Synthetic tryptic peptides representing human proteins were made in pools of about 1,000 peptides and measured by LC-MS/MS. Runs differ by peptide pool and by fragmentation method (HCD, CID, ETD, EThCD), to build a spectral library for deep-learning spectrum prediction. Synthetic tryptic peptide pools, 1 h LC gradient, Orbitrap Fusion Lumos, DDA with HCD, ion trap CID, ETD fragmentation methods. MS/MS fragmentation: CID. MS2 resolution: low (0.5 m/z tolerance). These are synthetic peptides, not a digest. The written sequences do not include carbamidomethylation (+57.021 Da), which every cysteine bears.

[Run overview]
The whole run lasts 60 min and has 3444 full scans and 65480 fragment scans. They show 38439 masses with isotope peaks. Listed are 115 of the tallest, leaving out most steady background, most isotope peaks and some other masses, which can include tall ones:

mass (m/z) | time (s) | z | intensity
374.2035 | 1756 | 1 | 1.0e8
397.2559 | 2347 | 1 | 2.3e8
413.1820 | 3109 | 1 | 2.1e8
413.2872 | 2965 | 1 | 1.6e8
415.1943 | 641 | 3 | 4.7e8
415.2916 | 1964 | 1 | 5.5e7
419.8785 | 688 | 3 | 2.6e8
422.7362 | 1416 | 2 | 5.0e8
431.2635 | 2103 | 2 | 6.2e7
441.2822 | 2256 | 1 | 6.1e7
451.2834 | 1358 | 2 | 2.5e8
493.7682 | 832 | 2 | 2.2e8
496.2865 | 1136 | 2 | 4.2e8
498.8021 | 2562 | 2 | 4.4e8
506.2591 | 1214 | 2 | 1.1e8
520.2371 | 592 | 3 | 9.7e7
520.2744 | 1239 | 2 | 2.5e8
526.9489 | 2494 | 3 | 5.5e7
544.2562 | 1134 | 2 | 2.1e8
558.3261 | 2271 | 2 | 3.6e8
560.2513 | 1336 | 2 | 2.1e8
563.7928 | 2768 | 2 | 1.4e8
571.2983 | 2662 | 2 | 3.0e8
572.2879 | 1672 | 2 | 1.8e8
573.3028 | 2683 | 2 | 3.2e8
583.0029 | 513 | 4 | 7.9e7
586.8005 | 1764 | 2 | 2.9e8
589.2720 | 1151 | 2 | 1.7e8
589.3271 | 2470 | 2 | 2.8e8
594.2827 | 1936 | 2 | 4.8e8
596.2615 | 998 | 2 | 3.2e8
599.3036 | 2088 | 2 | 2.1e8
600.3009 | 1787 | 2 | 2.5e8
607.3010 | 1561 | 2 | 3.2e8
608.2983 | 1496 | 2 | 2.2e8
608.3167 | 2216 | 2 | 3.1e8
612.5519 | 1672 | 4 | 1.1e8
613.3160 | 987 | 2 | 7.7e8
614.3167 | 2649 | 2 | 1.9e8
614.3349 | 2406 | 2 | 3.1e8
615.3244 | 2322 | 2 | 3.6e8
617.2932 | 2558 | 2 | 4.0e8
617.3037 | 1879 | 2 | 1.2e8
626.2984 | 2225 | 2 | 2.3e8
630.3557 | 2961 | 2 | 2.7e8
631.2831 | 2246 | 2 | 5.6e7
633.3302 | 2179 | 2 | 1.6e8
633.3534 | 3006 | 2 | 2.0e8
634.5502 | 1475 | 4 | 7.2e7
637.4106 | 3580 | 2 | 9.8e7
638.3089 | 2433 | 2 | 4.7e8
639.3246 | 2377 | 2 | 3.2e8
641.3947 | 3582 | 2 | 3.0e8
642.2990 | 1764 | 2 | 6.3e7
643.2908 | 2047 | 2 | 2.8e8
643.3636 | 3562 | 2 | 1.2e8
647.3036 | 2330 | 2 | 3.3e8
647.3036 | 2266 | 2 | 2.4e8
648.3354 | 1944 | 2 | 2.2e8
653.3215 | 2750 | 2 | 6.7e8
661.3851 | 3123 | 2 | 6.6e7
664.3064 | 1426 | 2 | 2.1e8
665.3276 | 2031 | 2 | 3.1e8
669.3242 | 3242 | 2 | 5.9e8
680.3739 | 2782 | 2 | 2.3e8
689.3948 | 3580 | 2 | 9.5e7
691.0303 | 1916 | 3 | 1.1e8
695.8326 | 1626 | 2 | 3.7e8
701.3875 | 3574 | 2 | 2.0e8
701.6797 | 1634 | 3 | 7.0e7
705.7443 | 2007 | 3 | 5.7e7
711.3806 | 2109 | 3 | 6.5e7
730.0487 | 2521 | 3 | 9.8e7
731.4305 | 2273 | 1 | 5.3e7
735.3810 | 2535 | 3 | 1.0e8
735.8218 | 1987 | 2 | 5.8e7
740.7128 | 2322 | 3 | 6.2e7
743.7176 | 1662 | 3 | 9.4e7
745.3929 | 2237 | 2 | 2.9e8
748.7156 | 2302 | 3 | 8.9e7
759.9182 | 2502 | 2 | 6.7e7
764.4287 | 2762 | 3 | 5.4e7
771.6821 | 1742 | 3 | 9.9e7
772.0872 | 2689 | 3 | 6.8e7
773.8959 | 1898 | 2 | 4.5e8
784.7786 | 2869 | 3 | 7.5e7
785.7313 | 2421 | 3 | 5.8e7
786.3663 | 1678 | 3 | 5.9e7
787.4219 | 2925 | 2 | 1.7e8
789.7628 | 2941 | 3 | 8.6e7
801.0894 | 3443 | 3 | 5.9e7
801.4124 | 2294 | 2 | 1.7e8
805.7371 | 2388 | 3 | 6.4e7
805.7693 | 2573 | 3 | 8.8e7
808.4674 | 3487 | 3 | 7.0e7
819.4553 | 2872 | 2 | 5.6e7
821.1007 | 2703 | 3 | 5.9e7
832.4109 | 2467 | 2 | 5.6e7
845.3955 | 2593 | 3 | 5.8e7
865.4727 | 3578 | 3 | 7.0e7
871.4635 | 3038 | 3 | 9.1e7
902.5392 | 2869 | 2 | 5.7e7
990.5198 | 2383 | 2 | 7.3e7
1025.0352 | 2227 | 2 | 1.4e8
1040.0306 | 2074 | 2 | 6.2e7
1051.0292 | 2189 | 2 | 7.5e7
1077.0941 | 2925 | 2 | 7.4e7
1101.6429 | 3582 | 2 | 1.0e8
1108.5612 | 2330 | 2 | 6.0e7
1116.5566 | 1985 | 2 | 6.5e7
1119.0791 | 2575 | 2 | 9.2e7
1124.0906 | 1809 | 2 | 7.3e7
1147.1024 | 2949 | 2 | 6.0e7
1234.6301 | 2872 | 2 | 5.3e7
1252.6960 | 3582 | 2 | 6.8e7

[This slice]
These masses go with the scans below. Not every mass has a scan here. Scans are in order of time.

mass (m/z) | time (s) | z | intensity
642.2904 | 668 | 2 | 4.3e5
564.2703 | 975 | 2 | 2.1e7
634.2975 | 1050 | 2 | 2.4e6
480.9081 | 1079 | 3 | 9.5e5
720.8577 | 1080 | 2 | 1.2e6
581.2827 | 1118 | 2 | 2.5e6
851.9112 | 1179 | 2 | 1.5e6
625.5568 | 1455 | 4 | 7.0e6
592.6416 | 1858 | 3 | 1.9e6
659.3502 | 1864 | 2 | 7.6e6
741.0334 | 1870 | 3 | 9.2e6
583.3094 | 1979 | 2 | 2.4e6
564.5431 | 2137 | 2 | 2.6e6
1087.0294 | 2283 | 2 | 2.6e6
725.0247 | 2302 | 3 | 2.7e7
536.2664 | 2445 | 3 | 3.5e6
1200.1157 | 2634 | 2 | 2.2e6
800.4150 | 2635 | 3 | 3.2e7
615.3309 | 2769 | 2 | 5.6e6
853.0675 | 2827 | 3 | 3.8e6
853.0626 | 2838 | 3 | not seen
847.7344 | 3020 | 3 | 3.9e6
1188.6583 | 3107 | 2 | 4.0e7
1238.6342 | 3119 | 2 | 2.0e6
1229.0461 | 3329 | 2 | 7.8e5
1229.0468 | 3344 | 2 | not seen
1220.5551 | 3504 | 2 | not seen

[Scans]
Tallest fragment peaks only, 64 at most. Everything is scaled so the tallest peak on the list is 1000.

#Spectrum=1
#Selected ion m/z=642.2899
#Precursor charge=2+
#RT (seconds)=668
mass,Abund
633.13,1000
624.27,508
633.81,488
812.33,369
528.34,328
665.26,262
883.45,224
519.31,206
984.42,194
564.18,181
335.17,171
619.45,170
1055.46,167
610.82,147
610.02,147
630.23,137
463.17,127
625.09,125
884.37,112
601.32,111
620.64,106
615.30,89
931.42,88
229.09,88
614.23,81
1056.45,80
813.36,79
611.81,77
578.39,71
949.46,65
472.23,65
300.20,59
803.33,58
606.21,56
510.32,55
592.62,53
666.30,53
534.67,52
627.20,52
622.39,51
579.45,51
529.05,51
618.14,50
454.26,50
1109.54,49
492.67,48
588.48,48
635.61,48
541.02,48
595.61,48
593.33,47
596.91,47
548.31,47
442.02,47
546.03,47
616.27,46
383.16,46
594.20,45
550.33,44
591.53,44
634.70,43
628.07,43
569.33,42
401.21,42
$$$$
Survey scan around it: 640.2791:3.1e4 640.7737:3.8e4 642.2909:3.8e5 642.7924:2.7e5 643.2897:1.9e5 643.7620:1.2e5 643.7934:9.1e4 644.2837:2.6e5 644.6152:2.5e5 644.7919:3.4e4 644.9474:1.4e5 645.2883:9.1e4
Assigned peaks:
229.09 → b2
300.20 → b3
335.17 → y2
383.16 → b4-H2O
401.21 → b4
454.26 → b5-H2O
463.17 → y3
472.23 → b5
492.67 → y8(2+)
519.31 → y9-H2O(2+)
528.34 → y9(2+)
564.18 → y4
601.32 → b6-H2O
633.13 → p-H2O(2+)
665.26 → y5
666.30 → y5 13C
803.33 → b8-H2O
812.33 → y6
813.36 → y6 13C
883.45 → y7
884.37 → y7 13C
931.42 → b9-H2O
949.46 → b9
984.42 → y8
1055.46 → y9
1056.45 → y9 13C
1109.54 → b10
Candidate: VEATAM(ox)TTQCR
Certainty: near certain

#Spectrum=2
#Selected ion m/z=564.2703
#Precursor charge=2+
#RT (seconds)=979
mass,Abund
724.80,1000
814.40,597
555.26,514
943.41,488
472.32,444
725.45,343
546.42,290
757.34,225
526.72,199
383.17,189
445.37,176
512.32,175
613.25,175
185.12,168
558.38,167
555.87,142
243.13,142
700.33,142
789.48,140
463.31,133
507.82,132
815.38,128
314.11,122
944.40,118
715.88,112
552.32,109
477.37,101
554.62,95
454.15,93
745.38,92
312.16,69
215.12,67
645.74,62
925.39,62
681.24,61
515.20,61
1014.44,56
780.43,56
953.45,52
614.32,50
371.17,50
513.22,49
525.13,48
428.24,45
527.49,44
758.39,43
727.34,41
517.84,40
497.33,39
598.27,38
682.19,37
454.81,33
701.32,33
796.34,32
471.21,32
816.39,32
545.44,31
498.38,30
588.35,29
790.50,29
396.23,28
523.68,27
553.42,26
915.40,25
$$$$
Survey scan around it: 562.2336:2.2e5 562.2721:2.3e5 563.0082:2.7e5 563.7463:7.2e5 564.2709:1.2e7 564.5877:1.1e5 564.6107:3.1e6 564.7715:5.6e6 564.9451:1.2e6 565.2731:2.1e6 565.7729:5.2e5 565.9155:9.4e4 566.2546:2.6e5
Assigned peaks:
185.12 → b2
312.16 → y3
314.11 → b3
371.17 → b4
383.17 → y4
428.24 → b5
463.31 → y10-H2O(2+)
472.32 → y10(2+)
477.37 → b10(2+)
497.33 → b6-H2O
507.82 → y11(2+)
512.32 → y5
513.22 → y5 13C
515.20 → b6
526.72 → b11(2+)
555.26 → p-H2O(2+)
588.35 → a7
598.27 → b7-H2O
613.25 → y6
614.32 → y6 13C
700.33 → y7
701.32 → y7 13C
727.34 → b8-H2O
745.38 → b8
757.34 → y8
758.39 → y8 13C
796.34 → y9-H2O
814.40 → y9
815.38 → y9 13C
816.39 → b9
943.41 → y10
944.40 → y10 13C
953.45 → b10
1014.44 → y11
Candidate: LAEGGSTEAHVG
Certainty: near certain

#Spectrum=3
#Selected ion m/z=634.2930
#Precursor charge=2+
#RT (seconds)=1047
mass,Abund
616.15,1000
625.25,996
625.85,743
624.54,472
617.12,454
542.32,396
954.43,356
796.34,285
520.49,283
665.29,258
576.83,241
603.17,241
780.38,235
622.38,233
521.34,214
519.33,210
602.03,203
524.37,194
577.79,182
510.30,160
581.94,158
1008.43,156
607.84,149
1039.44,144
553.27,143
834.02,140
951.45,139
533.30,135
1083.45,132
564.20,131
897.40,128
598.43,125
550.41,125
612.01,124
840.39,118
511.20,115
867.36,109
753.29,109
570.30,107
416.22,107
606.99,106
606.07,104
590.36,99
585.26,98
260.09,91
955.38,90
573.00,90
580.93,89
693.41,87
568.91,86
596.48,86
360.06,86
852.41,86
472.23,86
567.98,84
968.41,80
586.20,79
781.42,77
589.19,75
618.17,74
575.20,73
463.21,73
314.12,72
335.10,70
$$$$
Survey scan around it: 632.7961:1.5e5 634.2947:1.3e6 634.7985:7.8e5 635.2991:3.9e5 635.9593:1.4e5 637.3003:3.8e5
Compared with scan 1, the neutral mass is about 15.99 Da lighter. Recurring here: scan 1's b5, y2, y3, y4 and y5. Shifted by that mass, divided by the ion's charge: scan 1's y6 to 796.34, y7 to 867.36, y8 to 968.41, y9 to 1039.44, y9(2+) to 520.49.
Assigned peaks:
335.10 → y2
463.21 → y3
472.23 → b5
520.49 → y9(2+)
564.20 → y4
575.20 → a6
603.17 → b6
625.25 → p-H2O(2+)
665.29 → y5
796.34 → y6
867.36 → y7
968.41 → y8
1039.44 → y9
Candidate: VEATAMTTQCR
Certainty: near certain

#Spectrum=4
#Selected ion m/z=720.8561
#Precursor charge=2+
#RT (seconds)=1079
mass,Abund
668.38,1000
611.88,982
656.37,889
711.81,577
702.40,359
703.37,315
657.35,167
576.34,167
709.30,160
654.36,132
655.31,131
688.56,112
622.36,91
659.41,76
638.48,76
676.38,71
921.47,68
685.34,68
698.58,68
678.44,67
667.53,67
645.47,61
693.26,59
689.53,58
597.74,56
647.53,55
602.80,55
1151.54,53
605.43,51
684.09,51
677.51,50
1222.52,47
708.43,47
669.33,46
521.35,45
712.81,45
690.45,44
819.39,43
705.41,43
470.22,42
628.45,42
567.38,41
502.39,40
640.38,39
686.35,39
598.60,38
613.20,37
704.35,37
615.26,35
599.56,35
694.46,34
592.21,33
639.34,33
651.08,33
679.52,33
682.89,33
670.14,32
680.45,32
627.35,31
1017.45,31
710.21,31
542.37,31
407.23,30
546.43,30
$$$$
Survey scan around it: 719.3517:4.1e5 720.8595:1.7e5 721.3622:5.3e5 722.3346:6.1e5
Assigned peaks:
407.23 → b3
576.34 → b10(2+)
605.43 → b5-NH3
611.88 → b11(2+)
622.36 → b5
668.38 → b12(2+)
709.30 → b6
710.21 → b6 13C
711.81 → p-H2O(2+)
819.39 → y8
921.47 → b8
1017.45 → y10-NH3
1151.54 → b10
1222.52 → b11
Candidate: RHLSQSPDTEALS
Certainty: near certain

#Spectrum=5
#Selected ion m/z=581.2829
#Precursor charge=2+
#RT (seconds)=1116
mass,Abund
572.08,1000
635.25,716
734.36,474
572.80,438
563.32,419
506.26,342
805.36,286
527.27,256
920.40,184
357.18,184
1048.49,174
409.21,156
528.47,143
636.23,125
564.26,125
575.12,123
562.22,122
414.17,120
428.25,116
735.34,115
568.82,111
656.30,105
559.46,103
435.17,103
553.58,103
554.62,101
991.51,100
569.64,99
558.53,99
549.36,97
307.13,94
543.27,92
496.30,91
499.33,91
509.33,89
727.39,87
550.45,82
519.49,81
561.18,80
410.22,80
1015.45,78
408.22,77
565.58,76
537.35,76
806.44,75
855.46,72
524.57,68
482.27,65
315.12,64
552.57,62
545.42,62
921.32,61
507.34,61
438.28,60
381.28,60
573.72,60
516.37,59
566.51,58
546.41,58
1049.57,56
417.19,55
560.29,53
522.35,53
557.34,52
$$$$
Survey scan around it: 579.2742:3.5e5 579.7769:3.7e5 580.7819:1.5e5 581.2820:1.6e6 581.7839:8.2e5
Assigned peaks:
307.13 → y2
357.18 → b4
417.19 → y3-H2O
428.25 → b5
435.17 → y3
496.30 → y9(2+)
506.26 → y4
507.34 → y4 13C
509.33 → b6-H2O
527.27 → b6
572.08 → p-H2O(2+)
635.25 → y5
636.23 → y5 13C
656.30 → b7
727.39 → b8
734.36 → y6
735.34 → y6 13C
805.36 → y7
806.44 → y7 13C
855.46 → b9
920.40 → y8
921.32 → y8 13C
991.51 → y9
1015.45 → b10
1048.49 → y10
1049.57 → y10 13C
Candidate: IGADAVEAQCK
Certainty: near certain

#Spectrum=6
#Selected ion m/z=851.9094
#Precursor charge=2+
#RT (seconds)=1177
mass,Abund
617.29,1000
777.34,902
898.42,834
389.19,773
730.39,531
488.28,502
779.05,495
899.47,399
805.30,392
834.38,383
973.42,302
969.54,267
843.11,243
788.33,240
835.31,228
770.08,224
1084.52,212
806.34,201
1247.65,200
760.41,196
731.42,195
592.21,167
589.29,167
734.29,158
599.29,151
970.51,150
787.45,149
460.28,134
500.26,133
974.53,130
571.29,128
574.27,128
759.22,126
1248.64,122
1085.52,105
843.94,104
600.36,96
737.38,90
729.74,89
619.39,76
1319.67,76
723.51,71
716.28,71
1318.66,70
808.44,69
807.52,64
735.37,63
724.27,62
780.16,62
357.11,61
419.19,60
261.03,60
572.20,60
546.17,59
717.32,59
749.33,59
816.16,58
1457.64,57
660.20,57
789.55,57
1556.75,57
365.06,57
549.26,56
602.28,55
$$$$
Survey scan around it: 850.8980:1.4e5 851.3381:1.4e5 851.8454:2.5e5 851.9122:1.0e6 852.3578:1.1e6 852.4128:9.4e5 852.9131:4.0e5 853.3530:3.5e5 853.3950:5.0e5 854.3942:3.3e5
Assigned peaks:
357.11 → a4
546.17 → y5
602.28 → b6-NH3
619.39 → b6
716.28 → b7-H2O
730.39 → y7
731.42 → y7 13C
734.29 → b7
735.37 → b7 13C
777.34 → a8
779.05 → b16(2+) or y15-H2O(2+)
788.33 → b8-NH3
805.30 → b8
806.34 → b8 13C
843.11 → p-H2O(2+)
898.42 → y9
899.47 → y9 13C
969.54 → y10
970.51 → y10 13C
973.42 → b10
974.53 → b10 13C
1084.52 → y11
1085.52 → y11 13C
1247.65 → y12
1248.64 → y12 13C
1318.66 → y13
1457.64 → b15
Candidate: GAQQAYDAPAPSRGSVQ
Certainty: near certain

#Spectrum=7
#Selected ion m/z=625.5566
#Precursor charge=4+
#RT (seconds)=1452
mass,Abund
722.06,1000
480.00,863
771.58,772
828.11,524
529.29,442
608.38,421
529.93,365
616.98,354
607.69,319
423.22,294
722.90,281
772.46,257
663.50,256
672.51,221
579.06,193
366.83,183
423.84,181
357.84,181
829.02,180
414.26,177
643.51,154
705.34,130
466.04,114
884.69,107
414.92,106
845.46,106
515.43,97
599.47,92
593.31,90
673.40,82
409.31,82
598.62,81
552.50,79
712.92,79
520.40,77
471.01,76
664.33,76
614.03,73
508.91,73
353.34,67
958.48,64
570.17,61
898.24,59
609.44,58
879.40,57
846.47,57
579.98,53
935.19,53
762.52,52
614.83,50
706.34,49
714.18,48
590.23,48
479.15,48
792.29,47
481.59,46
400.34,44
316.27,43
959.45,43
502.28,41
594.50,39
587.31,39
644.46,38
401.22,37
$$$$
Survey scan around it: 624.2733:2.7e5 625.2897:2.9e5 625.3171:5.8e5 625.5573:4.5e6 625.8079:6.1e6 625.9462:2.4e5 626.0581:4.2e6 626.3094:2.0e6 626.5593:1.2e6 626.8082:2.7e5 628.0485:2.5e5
Assigned peaks:
366.83 → b6(2+)
423.22 → b7(2+)
479.15 → y4
480.00 → b8(2+)
502.28 → b4
529.29 → b9(2+)
579.06 → b10(2+)
607.69 → y11(2+)
608.38 → y5
609.44 → y5 13C
643.51 → b11(2+)
663.50 → y12-H2O(2+)
672.51 → y12(2+)
705.34 → y6
706.34 → y6 13C
722.06 → y13(2+)
771.58 → y14(2+)
792.29 → y7
828.11 → y15(2+)
845.46 → b7
846.47 → b7 13C
879.40 → y8
884.69 → y16(2+)
935.19 → y17(2+)
958.48 → b8
959.45 → b8 13C
Candidate: HQVHETLLVVEPTHSSPEGSCR
Certainty: near certain

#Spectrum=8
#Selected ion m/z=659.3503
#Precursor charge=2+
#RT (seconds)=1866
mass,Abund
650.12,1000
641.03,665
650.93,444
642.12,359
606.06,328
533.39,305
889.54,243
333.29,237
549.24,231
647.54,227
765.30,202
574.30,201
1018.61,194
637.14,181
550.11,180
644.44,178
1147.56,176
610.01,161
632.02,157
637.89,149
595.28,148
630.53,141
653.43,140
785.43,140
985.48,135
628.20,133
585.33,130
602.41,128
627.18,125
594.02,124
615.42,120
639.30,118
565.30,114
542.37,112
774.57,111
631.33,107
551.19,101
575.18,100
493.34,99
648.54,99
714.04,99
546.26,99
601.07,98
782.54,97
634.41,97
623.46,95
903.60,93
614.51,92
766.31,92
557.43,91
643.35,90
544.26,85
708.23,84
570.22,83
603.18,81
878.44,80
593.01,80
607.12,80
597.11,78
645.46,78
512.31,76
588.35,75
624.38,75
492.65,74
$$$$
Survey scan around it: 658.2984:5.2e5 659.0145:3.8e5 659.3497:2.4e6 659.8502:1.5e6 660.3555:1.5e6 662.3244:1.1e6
Assigned peaks:
333.29 → y3
533.39 → y5
544.26 → b5
610.01 → y11(2+)
639.30 → b6-H2O
644.44 → y6-NH3
645.46 → y6-NH3 13C
650.12 → p-H2O(2+)
774.57 → y7
785.43 → b7
889.54 → y8
985.48 → b9
1018.61 → y9
1147.56 → y10
Candidate: VAEEDLQSLSVK
Certainty: near certain

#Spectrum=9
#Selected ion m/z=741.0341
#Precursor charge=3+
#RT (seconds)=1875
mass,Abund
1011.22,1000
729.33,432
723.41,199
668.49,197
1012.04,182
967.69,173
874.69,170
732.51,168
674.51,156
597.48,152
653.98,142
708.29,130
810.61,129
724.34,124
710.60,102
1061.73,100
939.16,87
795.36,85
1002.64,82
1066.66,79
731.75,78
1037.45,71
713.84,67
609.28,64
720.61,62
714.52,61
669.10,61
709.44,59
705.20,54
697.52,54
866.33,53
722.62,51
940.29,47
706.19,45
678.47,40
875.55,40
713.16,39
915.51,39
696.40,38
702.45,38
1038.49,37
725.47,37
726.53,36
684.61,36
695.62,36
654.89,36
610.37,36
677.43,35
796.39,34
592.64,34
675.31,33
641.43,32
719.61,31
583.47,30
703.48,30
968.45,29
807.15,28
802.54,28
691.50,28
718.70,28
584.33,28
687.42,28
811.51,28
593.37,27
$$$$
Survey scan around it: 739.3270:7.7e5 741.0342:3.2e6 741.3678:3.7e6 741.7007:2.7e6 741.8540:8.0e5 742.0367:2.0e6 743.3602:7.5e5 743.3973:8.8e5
Assigned peaks:
597.48 → y11(2+)
609.28 → y5
653.98 → y12(2+)
674.51 → y19(3+)
708.29 → y20(3+)
710.60 → y13(2+)
724.34 → y6
725.47 → y6 13C
795.36 → y7
796.39 → y7 13C
810.61 → y15(2+)
866.33 → y8
874.69 → y16(2+)
915.51 → b9
939.16 → y17(2+)
967.69 → y18(2+)
1011.22 → y19(2+)
1037.45 → y10
1038.49 → y10 13C
1061.73 → y20(2+)
Candidate: VTSGEQEAILRGNAADAESFR
Certainty: near certain

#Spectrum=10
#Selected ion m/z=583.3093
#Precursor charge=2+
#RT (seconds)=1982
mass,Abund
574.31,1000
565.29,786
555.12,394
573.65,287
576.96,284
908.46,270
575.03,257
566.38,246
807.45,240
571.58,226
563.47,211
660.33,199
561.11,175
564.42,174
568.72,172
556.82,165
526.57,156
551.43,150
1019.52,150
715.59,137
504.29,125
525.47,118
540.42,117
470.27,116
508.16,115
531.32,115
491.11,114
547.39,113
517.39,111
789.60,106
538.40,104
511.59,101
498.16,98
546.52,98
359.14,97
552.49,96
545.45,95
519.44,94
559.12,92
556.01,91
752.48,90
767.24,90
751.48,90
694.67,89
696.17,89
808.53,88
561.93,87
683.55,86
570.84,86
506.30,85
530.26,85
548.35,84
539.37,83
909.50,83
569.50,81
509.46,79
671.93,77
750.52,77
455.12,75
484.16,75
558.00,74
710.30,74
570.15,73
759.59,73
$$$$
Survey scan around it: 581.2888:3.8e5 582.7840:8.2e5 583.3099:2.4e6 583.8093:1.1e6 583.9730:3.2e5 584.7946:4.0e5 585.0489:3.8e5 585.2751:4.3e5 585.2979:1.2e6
Assigned peaks:
359.14 → b4
455.12 → y8(2+)
506.30 → b5
531.32 → y5
555.12 → y10(2+)
574.31 → p-H2O(2+)
660.33 → y6
750.52 → b7
807.45 → y7
808.53 → y7 13C
908.46 → y8
909.50 → y8 13C
1019.52 → b10
Candidate: GTVTFEDVAVK
Certainty: near certain

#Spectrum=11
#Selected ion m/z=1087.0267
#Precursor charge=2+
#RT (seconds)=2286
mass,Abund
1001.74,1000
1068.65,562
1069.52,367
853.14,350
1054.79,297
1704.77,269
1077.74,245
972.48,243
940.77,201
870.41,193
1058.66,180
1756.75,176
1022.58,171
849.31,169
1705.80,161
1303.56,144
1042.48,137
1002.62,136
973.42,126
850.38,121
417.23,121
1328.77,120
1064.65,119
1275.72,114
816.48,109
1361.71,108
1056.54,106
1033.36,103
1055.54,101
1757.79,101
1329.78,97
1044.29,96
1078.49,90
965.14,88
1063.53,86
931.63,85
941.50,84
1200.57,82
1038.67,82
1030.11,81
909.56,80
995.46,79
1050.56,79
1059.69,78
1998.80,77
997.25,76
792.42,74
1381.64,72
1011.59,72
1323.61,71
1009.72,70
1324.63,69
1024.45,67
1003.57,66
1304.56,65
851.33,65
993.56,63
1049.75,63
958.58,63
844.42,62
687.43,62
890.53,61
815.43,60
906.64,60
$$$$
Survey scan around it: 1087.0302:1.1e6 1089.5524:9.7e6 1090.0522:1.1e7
Assigned peaks:
417.23 → y3
870.41 → y7
1303.56 → b11
1361.71 → y12
1756.75 → b15
1757.79 → b15 13C
1998.80 → b17
Candidate: YEYAREGYSALPQLDIER
Certainty: very likely

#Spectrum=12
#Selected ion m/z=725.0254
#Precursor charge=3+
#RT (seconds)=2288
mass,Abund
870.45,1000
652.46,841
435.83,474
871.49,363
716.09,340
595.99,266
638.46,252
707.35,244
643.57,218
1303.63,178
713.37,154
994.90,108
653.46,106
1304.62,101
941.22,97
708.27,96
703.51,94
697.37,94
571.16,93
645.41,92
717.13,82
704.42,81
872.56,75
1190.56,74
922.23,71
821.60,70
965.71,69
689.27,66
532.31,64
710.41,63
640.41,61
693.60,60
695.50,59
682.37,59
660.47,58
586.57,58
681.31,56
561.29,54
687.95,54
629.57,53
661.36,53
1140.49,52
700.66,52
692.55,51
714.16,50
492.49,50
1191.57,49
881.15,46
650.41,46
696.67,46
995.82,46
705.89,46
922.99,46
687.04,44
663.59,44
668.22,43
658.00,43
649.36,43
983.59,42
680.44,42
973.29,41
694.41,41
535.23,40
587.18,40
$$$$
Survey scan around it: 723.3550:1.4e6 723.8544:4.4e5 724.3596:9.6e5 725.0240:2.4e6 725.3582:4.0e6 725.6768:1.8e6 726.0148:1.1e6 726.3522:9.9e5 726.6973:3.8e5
Assigned peaks:
532.31 → y4
571.16 → y10(2+)
595.99 → b10(2+)
643.57 → b11-H2O(2+)
645.41 → y5
652.46 → b11(2+)
681.31 → y12(2+)
821.60 → b14(2+)
870.45 → y7
871.49 → y7 13C
941.22 → y16(2+)
983.59 → y8
1190.56 → b10
1191.57 → b10 13C
1303.63 → b11
Candidate: YEYAREGYSALPQLDIER
Certainty: near certain

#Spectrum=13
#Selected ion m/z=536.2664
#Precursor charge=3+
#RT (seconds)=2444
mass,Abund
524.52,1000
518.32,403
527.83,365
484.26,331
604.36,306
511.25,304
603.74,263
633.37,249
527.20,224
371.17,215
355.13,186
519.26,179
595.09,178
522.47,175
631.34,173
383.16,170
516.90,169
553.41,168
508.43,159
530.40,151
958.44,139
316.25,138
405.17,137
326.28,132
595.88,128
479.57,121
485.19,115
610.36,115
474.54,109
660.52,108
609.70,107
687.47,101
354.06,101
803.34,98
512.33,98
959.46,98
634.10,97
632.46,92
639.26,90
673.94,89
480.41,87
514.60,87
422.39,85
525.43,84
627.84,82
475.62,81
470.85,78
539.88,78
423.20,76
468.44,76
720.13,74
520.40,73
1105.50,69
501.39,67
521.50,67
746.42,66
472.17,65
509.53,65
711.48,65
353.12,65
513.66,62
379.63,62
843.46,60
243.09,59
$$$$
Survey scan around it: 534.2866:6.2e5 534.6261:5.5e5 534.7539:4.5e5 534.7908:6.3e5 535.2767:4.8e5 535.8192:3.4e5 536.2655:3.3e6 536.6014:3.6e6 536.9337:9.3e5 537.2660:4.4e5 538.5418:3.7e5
Assigned peaks:
243.09 → y2
316.25 → y5(2+)
353.12 → y3-H2O
371.17 → y3
383.16 → b4-H2O
422.39 → b8-H2O(2+)
474.54 → y12(3+)
484.26 → y4
485.19 → y4 13C
511.25 → b5-H2O
512.33 → b5-H2O 13C
530.40 → p-H2O(3+)
539.88 → y9(2+)
553.41 → b10-H2O(2+)
603.74 → y10(2+)
631.34 → y5
632.46 → y5 13C
639.26 → b6-H2O
660.52 → y11(2+)
673.94 → b12-H2O(2+)
746.42 → y6
803.34 → y7
843.46 → b8-H2O
958.44 → b9-H2O
959.46 → b9-H2O 13C
1105.50 → b10-H2O
Candidate: EGTLQKFGDFLQHS
Certainty: near certain

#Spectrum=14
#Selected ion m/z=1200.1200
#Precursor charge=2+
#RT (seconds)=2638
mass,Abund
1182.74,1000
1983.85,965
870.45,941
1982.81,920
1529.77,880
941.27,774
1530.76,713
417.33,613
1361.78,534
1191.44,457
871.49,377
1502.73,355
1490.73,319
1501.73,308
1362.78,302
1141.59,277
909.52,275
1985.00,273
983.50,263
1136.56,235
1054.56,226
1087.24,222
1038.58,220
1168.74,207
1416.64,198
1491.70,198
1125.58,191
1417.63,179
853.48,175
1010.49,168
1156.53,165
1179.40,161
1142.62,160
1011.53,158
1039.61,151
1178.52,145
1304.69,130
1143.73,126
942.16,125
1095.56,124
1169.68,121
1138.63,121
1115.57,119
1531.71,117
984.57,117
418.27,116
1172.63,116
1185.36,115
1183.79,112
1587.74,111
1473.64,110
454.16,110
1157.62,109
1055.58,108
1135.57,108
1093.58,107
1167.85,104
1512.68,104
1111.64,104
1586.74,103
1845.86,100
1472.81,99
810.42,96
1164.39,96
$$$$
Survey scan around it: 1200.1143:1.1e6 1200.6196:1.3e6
Compared with scan 12, the neutral mass is about 226.17 Da heavier. Shared peaks include that scan's y7, y8 and y16(2+). Shifted by that mass: that scan's b10 to 1416.64 (b12 here), b11 to 1529.77 (b13 here).
Assigned peaks:
417.33 → y3
418.27 → y3 13C
853.48 → y7-NH3
870.45 → y7
871.49 → y7 13C
909.52 → b7
941.27 → y16(2+)
983.50 → y8
984.57 → y8 13C
1010.49 → a8
1038.58 → b8
1039.61 → b8 13C
1054.56 → y9
1055.58 → y9 13C
1087.24 → y18(2+)
1095.56 → b9
1141.59 → y10
1142.62 → y10 13C
1191.44 → p-H2O(2+)
1304.69 → y11
1361.78 → y12
1362.78 → y12 13C
1416.64 → b12
1417.63 → b12 13C
1472.81 → y13-H2O
1473.64 → y13-NH3
1490.73 → y13
1491.70 → y13 13C
1512.68 → b13-NH3
1529.77 → b13
1530.76 → b13 13C
Candidate: LLYEYAREGYSALPQLDIER
Certainty: near certain

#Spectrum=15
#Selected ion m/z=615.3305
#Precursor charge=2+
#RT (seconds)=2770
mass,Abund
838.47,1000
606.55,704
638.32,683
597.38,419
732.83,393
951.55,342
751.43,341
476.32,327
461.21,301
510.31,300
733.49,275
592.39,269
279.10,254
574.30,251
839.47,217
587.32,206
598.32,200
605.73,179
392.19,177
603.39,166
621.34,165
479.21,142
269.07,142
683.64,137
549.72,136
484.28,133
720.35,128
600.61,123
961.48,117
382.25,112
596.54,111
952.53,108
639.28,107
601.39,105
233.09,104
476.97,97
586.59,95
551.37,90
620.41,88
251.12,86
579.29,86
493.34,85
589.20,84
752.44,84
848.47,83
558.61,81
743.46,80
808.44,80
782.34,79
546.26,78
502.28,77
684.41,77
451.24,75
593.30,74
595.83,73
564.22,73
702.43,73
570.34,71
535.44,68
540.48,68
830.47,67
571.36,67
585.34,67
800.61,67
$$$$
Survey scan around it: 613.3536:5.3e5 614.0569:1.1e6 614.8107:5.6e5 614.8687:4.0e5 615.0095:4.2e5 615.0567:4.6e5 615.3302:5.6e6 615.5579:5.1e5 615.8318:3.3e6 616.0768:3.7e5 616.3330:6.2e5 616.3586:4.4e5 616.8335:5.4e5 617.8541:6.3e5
Assigned peaks:
251.12 → a2 or y2-H2O
269.07 → y2
279.10 → b2
382.25 → y3
392.19 → b3
451.24 → a4
461.21 → b4-H2O
476.32 → y8(2+)
479.21 → b4
510.31 → y4
564.22 → a5
574.30 → b5-H2O
592.39 → b5
593.30 → b5 13C
606.55 → p-H2O(2+)
621.34 → y5-NH3
638.32 → y5
639.28 → y5 13C
702.43 → b6-H2O
720.35 → b6
751.43 → y6
752.44 → y6 13C
830.47 → b7-H2O
838.47 → y7
839.47 → y7 13C
848.47 → b7
951.55 → y8
952.53 → y8 13C
961.48 → b8
Candidate: YDISIQQLHL
Certainty: near certain

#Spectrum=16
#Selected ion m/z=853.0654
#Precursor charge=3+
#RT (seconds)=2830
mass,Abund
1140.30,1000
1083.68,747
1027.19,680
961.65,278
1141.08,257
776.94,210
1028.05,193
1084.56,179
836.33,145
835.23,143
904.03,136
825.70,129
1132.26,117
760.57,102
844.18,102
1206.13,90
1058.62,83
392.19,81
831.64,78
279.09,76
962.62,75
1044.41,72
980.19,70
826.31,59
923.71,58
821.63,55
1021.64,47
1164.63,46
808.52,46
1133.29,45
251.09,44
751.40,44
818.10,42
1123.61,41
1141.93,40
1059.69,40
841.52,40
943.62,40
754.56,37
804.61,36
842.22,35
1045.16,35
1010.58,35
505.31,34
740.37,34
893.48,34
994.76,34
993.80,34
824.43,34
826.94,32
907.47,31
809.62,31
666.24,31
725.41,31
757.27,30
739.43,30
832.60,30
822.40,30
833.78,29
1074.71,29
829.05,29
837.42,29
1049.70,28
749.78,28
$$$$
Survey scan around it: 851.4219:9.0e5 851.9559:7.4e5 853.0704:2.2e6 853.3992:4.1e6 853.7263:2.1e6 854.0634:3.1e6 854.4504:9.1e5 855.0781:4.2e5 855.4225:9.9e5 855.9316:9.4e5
Assigned peaks:
251.09 → a2
279.09 → b2
392.19 → b3
505.31 → b4
751.40 → b6
757.27 → y12(2+)
760.57 → y19(3+)
825.70 → y13(2+)
904.03 → y15(2+)
961.65 → y16(2+)
1010.58 → b17(2+)
1027.19 → y17(2+)
1044.41 → b9
1083.68 → y18(2+)
1140.30 → y9 or y19(2+)
1206.13 → b20(2+)
Candidate: FMILMDGVHPEM(ox)DTCIIVEYK
Certainty: near certain

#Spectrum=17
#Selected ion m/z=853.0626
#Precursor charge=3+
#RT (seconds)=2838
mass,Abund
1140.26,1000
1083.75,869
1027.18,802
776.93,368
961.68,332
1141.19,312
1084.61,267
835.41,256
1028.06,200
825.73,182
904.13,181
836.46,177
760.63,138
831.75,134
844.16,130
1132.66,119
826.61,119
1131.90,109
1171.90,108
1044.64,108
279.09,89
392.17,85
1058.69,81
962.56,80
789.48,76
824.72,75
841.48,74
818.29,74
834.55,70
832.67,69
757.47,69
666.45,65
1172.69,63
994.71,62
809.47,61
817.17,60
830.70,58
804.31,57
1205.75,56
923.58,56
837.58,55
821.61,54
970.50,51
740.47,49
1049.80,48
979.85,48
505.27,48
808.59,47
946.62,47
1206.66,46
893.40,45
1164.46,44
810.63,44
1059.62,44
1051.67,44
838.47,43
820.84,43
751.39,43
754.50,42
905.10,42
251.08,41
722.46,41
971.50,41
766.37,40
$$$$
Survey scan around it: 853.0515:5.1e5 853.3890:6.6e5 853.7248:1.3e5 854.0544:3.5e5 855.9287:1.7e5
Same precursor as scan 16 and at about the same time. Recurring here: scan 16's b9, y12(2+), y13(2+), y15(2+), y16(2+), y17(2+), y18(2+) and y19(3+).
Assigned peaks:
251.08 → a2
279.09 → b2
392.17 → b3
505.27 → b4
751.39 → b6
757.47 → y12(2+)
760.63 → y19(3+)
825.73 → y13(2+)
904.13 → y15(2+)
961.68 → y16(2+)
1027.18 → y17(2+)
1044.64 → b9
1083.75 → y18(2+)
1140.26 → y19(2+)
1205.75 → y20(2+)
Candidate: FMILMDGVHPEM(ox)DTCIIVEYK
Certainty: very likely

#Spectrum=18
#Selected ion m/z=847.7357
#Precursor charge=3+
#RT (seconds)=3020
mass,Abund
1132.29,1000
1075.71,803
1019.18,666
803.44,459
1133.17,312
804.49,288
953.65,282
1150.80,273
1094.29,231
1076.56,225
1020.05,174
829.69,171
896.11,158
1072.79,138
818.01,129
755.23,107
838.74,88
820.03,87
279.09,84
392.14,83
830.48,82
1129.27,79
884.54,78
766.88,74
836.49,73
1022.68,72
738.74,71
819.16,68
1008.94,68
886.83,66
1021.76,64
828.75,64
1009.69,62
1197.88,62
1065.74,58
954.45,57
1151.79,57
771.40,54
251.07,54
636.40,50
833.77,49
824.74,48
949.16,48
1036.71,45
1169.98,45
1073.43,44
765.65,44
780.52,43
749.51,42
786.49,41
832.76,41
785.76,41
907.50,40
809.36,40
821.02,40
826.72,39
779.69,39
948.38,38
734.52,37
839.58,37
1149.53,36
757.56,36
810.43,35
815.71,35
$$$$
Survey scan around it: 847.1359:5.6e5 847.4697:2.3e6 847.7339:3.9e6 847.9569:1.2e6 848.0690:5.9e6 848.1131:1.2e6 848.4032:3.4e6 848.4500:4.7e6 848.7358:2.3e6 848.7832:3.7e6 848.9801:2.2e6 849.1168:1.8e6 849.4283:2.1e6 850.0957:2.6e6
Compared with scan 17, this peptide measures about 15.98 Da lighter. The peaks in common include that scan's b2 and b3. Shifted by that mass, divided by the ion's charge: that scan's y13(2+) to 818.01, y15(2+) to 896.11, y16(2+) to 953.65, y17(2+) to 1019.18, y18(2+) to 1075.71.
Assigned peaks:
251.07 → a2
279.09 → b2
392.14 → b3
755.23 → y19(3+)
818.01 → y13(2+)
896.11 → y15(2+)
953.65 → y16(2+)
1019.18 → y17(2+)
1075.71 → y18(2+)
1132.29 → y19(2+)
Candidate: FMILMDGVHPEMDTCIIVEYK
Certainty: very likely

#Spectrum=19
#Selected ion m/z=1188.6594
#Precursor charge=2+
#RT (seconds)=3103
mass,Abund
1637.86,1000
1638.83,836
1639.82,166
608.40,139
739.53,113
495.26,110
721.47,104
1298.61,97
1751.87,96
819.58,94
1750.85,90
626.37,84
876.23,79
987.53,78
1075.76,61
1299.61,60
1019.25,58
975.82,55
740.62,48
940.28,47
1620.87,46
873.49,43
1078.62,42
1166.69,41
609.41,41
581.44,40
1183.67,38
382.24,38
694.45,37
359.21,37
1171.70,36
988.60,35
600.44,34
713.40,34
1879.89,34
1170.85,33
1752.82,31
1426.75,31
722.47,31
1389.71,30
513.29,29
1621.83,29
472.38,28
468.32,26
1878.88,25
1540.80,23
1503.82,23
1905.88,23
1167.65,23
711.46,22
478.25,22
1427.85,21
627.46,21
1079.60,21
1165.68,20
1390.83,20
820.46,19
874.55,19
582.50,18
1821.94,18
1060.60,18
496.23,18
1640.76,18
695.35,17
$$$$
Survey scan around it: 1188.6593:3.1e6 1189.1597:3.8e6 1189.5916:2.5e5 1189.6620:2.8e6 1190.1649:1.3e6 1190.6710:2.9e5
Assigned peaks:
359.21 → y3
472.38 → y4
600.44 → y5
608.40 → b7-H2O
609.41 → b7-H2O 13C
626.37 → b7
627.46 → b7 13C
711.46 → a8
713.40 → y6
721.47 → b8-H2O
739.53 → b8
740.62 → b8 13C
819.58 → y14(2+)
873.49 → y7
874.55 → y7 13C
987.53 → y8
988.60 → y8 13C
1019.25 → y19(2+)
1060.60 → b11-H2O
1075.76 → y20(2+)
1078.62 → b11
1079.60 → b11 13C
1166.69 → y10-NH3
1167.65 → y10-NH3 13C
1183.67 → y10
1298.61 → y11
1299.61 → y11 13C
1389.71 → b14
1390.83 → b14 13C
1426.75 → y12
1427.85 → y12 13C
1503.82 → b15
1540.80 → y13
1620.87 → y14-NH3
1621.83 → y14-NH3 13C
1637.86 → y14
1638.83 → y14 13C
1750.85 → y15
1751.87 → y15 13C
1821.94 → y16
1878.88 → y17
1879.89 → y17 13C
Candidate: LLLSAGALPNQDPVNCLQIALR
Certainty: near certain

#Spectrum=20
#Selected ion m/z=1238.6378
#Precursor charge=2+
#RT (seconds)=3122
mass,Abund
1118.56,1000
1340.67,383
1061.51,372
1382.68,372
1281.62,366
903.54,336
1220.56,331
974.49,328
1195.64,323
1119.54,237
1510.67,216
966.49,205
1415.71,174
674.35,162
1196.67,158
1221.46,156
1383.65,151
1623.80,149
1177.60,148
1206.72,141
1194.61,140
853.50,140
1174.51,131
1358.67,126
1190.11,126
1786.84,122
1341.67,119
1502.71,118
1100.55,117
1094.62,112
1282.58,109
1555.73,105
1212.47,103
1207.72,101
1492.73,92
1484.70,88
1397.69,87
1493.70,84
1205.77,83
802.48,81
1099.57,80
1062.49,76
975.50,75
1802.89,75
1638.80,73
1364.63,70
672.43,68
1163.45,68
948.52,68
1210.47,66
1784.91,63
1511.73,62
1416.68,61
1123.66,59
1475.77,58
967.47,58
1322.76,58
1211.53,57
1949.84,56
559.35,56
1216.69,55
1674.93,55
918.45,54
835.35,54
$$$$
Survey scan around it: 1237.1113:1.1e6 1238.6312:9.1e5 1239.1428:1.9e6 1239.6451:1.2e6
Assigned peaks:
559.35 → y5
672.43 → b6-H2O
674.35 → y6
802.48 → y7
835.35 → b7-H2O
853.50 → b7
903.54 → y8
948.52 → b8-H2O
966.49 → b8
967.47 → b8 13C
974.49 → y9
1061.51 → y10
1062.49 → y10 13C
1094.62 → b9
1100.55 → y11-H2O
1118.56 → y11
1119.54 → y11 13C
1177.60 → b10-H2O
1195.64 → b10
1196.67 → b10 13C
1281.62 → y12
1282.58 → y12 13C
1340.67 → b11-H2O
1358.67 → b11
1364.63 → y13-H2O
1382.68 → y13
1383.65 → y13 13C
1397.69 → b12-H2O
1415.71 → b12
1416.68 → b12 13C
1484.70 → b13-H2O
1492.73 → y14-H2O
1502.71 → b13
1510.67 → y14
1511.73 → y14 13C
1555.73 → b14-H2O
1623.80 → y15
1674.93 → b15
1784.91 → b16-H2O
1786.84 → y16
1802.89 → b16
1949.84 → y17
Candidate: AIQITYYLQTYGSATQDLIGEK
Certainty: near certain

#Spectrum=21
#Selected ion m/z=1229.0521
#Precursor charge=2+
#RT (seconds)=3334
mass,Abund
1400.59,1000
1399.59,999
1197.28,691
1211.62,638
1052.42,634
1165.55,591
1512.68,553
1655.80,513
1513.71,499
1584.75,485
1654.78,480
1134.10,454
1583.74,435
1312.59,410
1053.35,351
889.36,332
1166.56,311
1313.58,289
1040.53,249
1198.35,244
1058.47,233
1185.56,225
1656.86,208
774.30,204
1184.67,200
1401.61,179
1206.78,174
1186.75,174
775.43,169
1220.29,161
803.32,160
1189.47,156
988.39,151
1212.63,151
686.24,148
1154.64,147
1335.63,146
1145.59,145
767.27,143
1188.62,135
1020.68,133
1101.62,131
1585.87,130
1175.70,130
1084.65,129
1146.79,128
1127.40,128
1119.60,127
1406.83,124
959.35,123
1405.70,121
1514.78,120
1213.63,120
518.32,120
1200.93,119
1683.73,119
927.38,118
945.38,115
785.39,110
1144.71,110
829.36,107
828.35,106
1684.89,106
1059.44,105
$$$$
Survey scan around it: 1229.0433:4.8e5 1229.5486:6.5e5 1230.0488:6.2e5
Assigned peaks:
686.24 → b7-H2O
774.30 → y6
803.32 → b8
889.36 → y7
927.38 → b10-H2O
945.38 → b10
1040.53 → b11-H2O
1052.42 → y8
1053.35 → y8 13C
1058.47 → b11
1059.44 → b11 13C
1127.40 → b12-H2O
1145.59 → b12
1165.55 → y9
1166.56 → y9 13C
1220.29 → p-H2O(2+)
1312.59 → y10
1313.58 → y10 13C
1399.59 → y11
1400.59 → y11 13C
1405.70 → b14
1406.83 → b14 13C
1512.68 → y12
1513.71 → y12 13C
1583.74 → y13
1584.75 → y13 13C
1654.78 → y14
1655.80 → y14 13C
1683.73 → b16
1684.89 → b16 13C
Candidate: VN(deam)GDDDSVAALSFLYDYYM(ox)GPK
Certainty: likely

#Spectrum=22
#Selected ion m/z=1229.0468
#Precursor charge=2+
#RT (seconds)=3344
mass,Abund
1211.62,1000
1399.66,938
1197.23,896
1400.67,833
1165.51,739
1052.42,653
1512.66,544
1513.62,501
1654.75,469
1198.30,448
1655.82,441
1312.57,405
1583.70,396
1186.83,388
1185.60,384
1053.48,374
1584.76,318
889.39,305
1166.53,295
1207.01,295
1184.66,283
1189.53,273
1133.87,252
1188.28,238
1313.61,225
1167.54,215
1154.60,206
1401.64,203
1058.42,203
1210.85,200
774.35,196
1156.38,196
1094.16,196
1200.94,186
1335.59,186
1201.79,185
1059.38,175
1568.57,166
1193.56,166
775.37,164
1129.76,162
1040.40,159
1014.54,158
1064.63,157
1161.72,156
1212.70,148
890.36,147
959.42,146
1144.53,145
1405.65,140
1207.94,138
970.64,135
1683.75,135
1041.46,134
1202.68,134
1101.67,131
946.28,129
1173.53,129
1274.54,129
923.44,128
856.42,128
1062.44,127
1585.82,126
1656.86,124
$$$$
Assigned peaks:
774.35 → y6
889.39 → y7
890.36 → y7 13C
1040.40 → b11-H2O
1052.42 → y8
1053.48 → y8 13C
1058.42 → b11
1165.51 → y9
1166.53 → y9 13C
1274.54 → b13-H2O
1312.57 → y10
1313.61 → y10 13C
1399.66 → y11
1400.67 → y11 13C
1405.65 → b14
1512.66 → y12
1513.62 → y12 13C
1568.57 → b15
1583.70 → y13
1584.76 → y13 13C
1654.75 → y14
1655.82 → y14 13C
1683.75 → b16
Candidate: VN(deam)GDDDSVAALSFLYDYYM(ox)GPK
Certainty: likely

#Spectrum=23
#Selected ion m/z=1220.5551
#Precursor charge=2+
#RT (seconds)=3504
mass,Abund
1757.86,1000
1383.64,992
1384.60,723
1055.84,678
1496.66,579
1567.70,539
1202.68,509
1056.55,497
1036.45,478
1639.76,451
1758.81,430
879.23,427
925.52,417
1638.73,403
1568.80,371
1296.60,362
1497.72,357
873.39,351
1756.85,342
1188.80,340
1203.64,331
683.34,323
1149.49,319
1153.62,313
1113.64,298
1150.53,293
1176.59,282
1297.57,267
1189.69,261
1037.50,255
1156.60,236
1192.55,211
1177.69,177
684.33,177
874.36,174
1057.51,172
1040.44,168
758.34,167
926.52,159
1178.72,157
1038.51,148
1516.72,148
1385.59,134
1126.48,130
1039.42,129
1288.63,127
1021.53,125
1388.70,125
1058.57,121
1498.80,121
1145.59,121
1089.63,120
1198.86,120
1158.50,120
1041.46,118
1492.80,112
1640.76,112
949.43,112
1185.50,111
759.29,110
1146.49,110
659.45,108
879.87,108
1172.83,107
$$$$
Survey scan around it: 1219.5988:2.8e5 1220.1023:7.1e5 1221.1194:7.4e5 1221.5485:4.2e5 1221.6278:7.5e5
Assigned peaks:
758.34 → y6
873.39 → y7 or b9
1036.45 → y8
1037.50 → y8 13C
1040.44 → b11-NH3
1041.46 → b11-NH3 13C
1057.51 → b11
1058.57 → b11 13C
1126.48 → b12-H2O
1149.49 → y9
1150.53 → y9 13C
1296.60 → y10
1297.57 → y10 13C
1383.64 → y11
1384.60 → y11 13C
1496.66 → y12
1497.72 → y12 13C
1567.70 → y13
1568.80 → y13 13C
1638.73 → y14
1639.76 → y14 13C
Candidate: VNGDDDSVAALSFLYDYYMGPK
Certainty: very likely

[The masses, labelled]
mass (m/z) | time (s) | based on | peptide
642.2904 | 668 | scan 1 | VEATAM(ox)TTQCR
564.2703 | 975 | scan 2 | LAEGGSTEAHVG
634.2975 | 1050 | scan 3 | VEATAMTTQCR
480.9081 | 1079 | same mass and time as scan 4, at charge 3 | RHLSQSPDTEALS
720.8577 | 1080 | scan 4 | RHLSQSPDTEALS
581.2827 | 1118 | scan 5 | IGADAVEAQCK
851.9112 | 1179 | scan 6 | GAQQAYDAPAPSRGSVQ
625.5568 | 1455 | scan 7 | HQVHETLLVVEPTHSSPEGSCR
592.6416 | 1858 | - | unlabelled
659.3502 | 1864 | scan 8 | VAEEDLQSLSVK
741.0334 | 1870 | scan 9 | VTSGEQEAILRGNAADAESFR
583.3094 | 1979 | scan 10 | GTVTFEDVAVK
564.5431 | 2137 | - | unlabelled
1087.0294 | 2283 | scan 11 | YEYAREGYSALPQLDIER
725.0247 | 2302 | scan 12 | YEYAREGYSALPQLDIER
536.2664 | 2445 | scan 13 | EGTLQKFGDFLQHS
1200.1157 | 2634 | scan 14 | LLYEYAREGYSALPQLDIER
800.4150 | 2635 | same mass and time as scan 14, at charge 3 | LLYEYAREGYSALPQLDIER
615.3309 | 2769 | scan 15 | YDISIQQLHL
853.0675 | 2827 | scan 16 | FMILMDGVHPEM(ox)DTCIIVEYK
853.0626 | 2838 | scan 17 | FMILMDGVHPEM(ox)DTCIIVEYK
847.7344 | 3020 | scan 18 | FMILMDGVHPEMDTCIIVEYK
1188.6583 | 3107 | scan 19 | LLLSAGALPNQDPVNCLQIALR
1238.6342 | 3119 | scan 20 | AIQITYYLQTYGSATQDLIGEK
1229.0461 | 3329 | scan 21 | VN(deam)GDDDSVAALSFLYDYYM(ox)GPK (uncertain)
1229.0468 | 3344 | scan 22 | VN(deam)GDDDSVAALSFLYDYYM(ox)GPK (uncertain)
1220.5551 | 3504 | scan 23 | VNGDDDSVAALSFLYDYYMGPK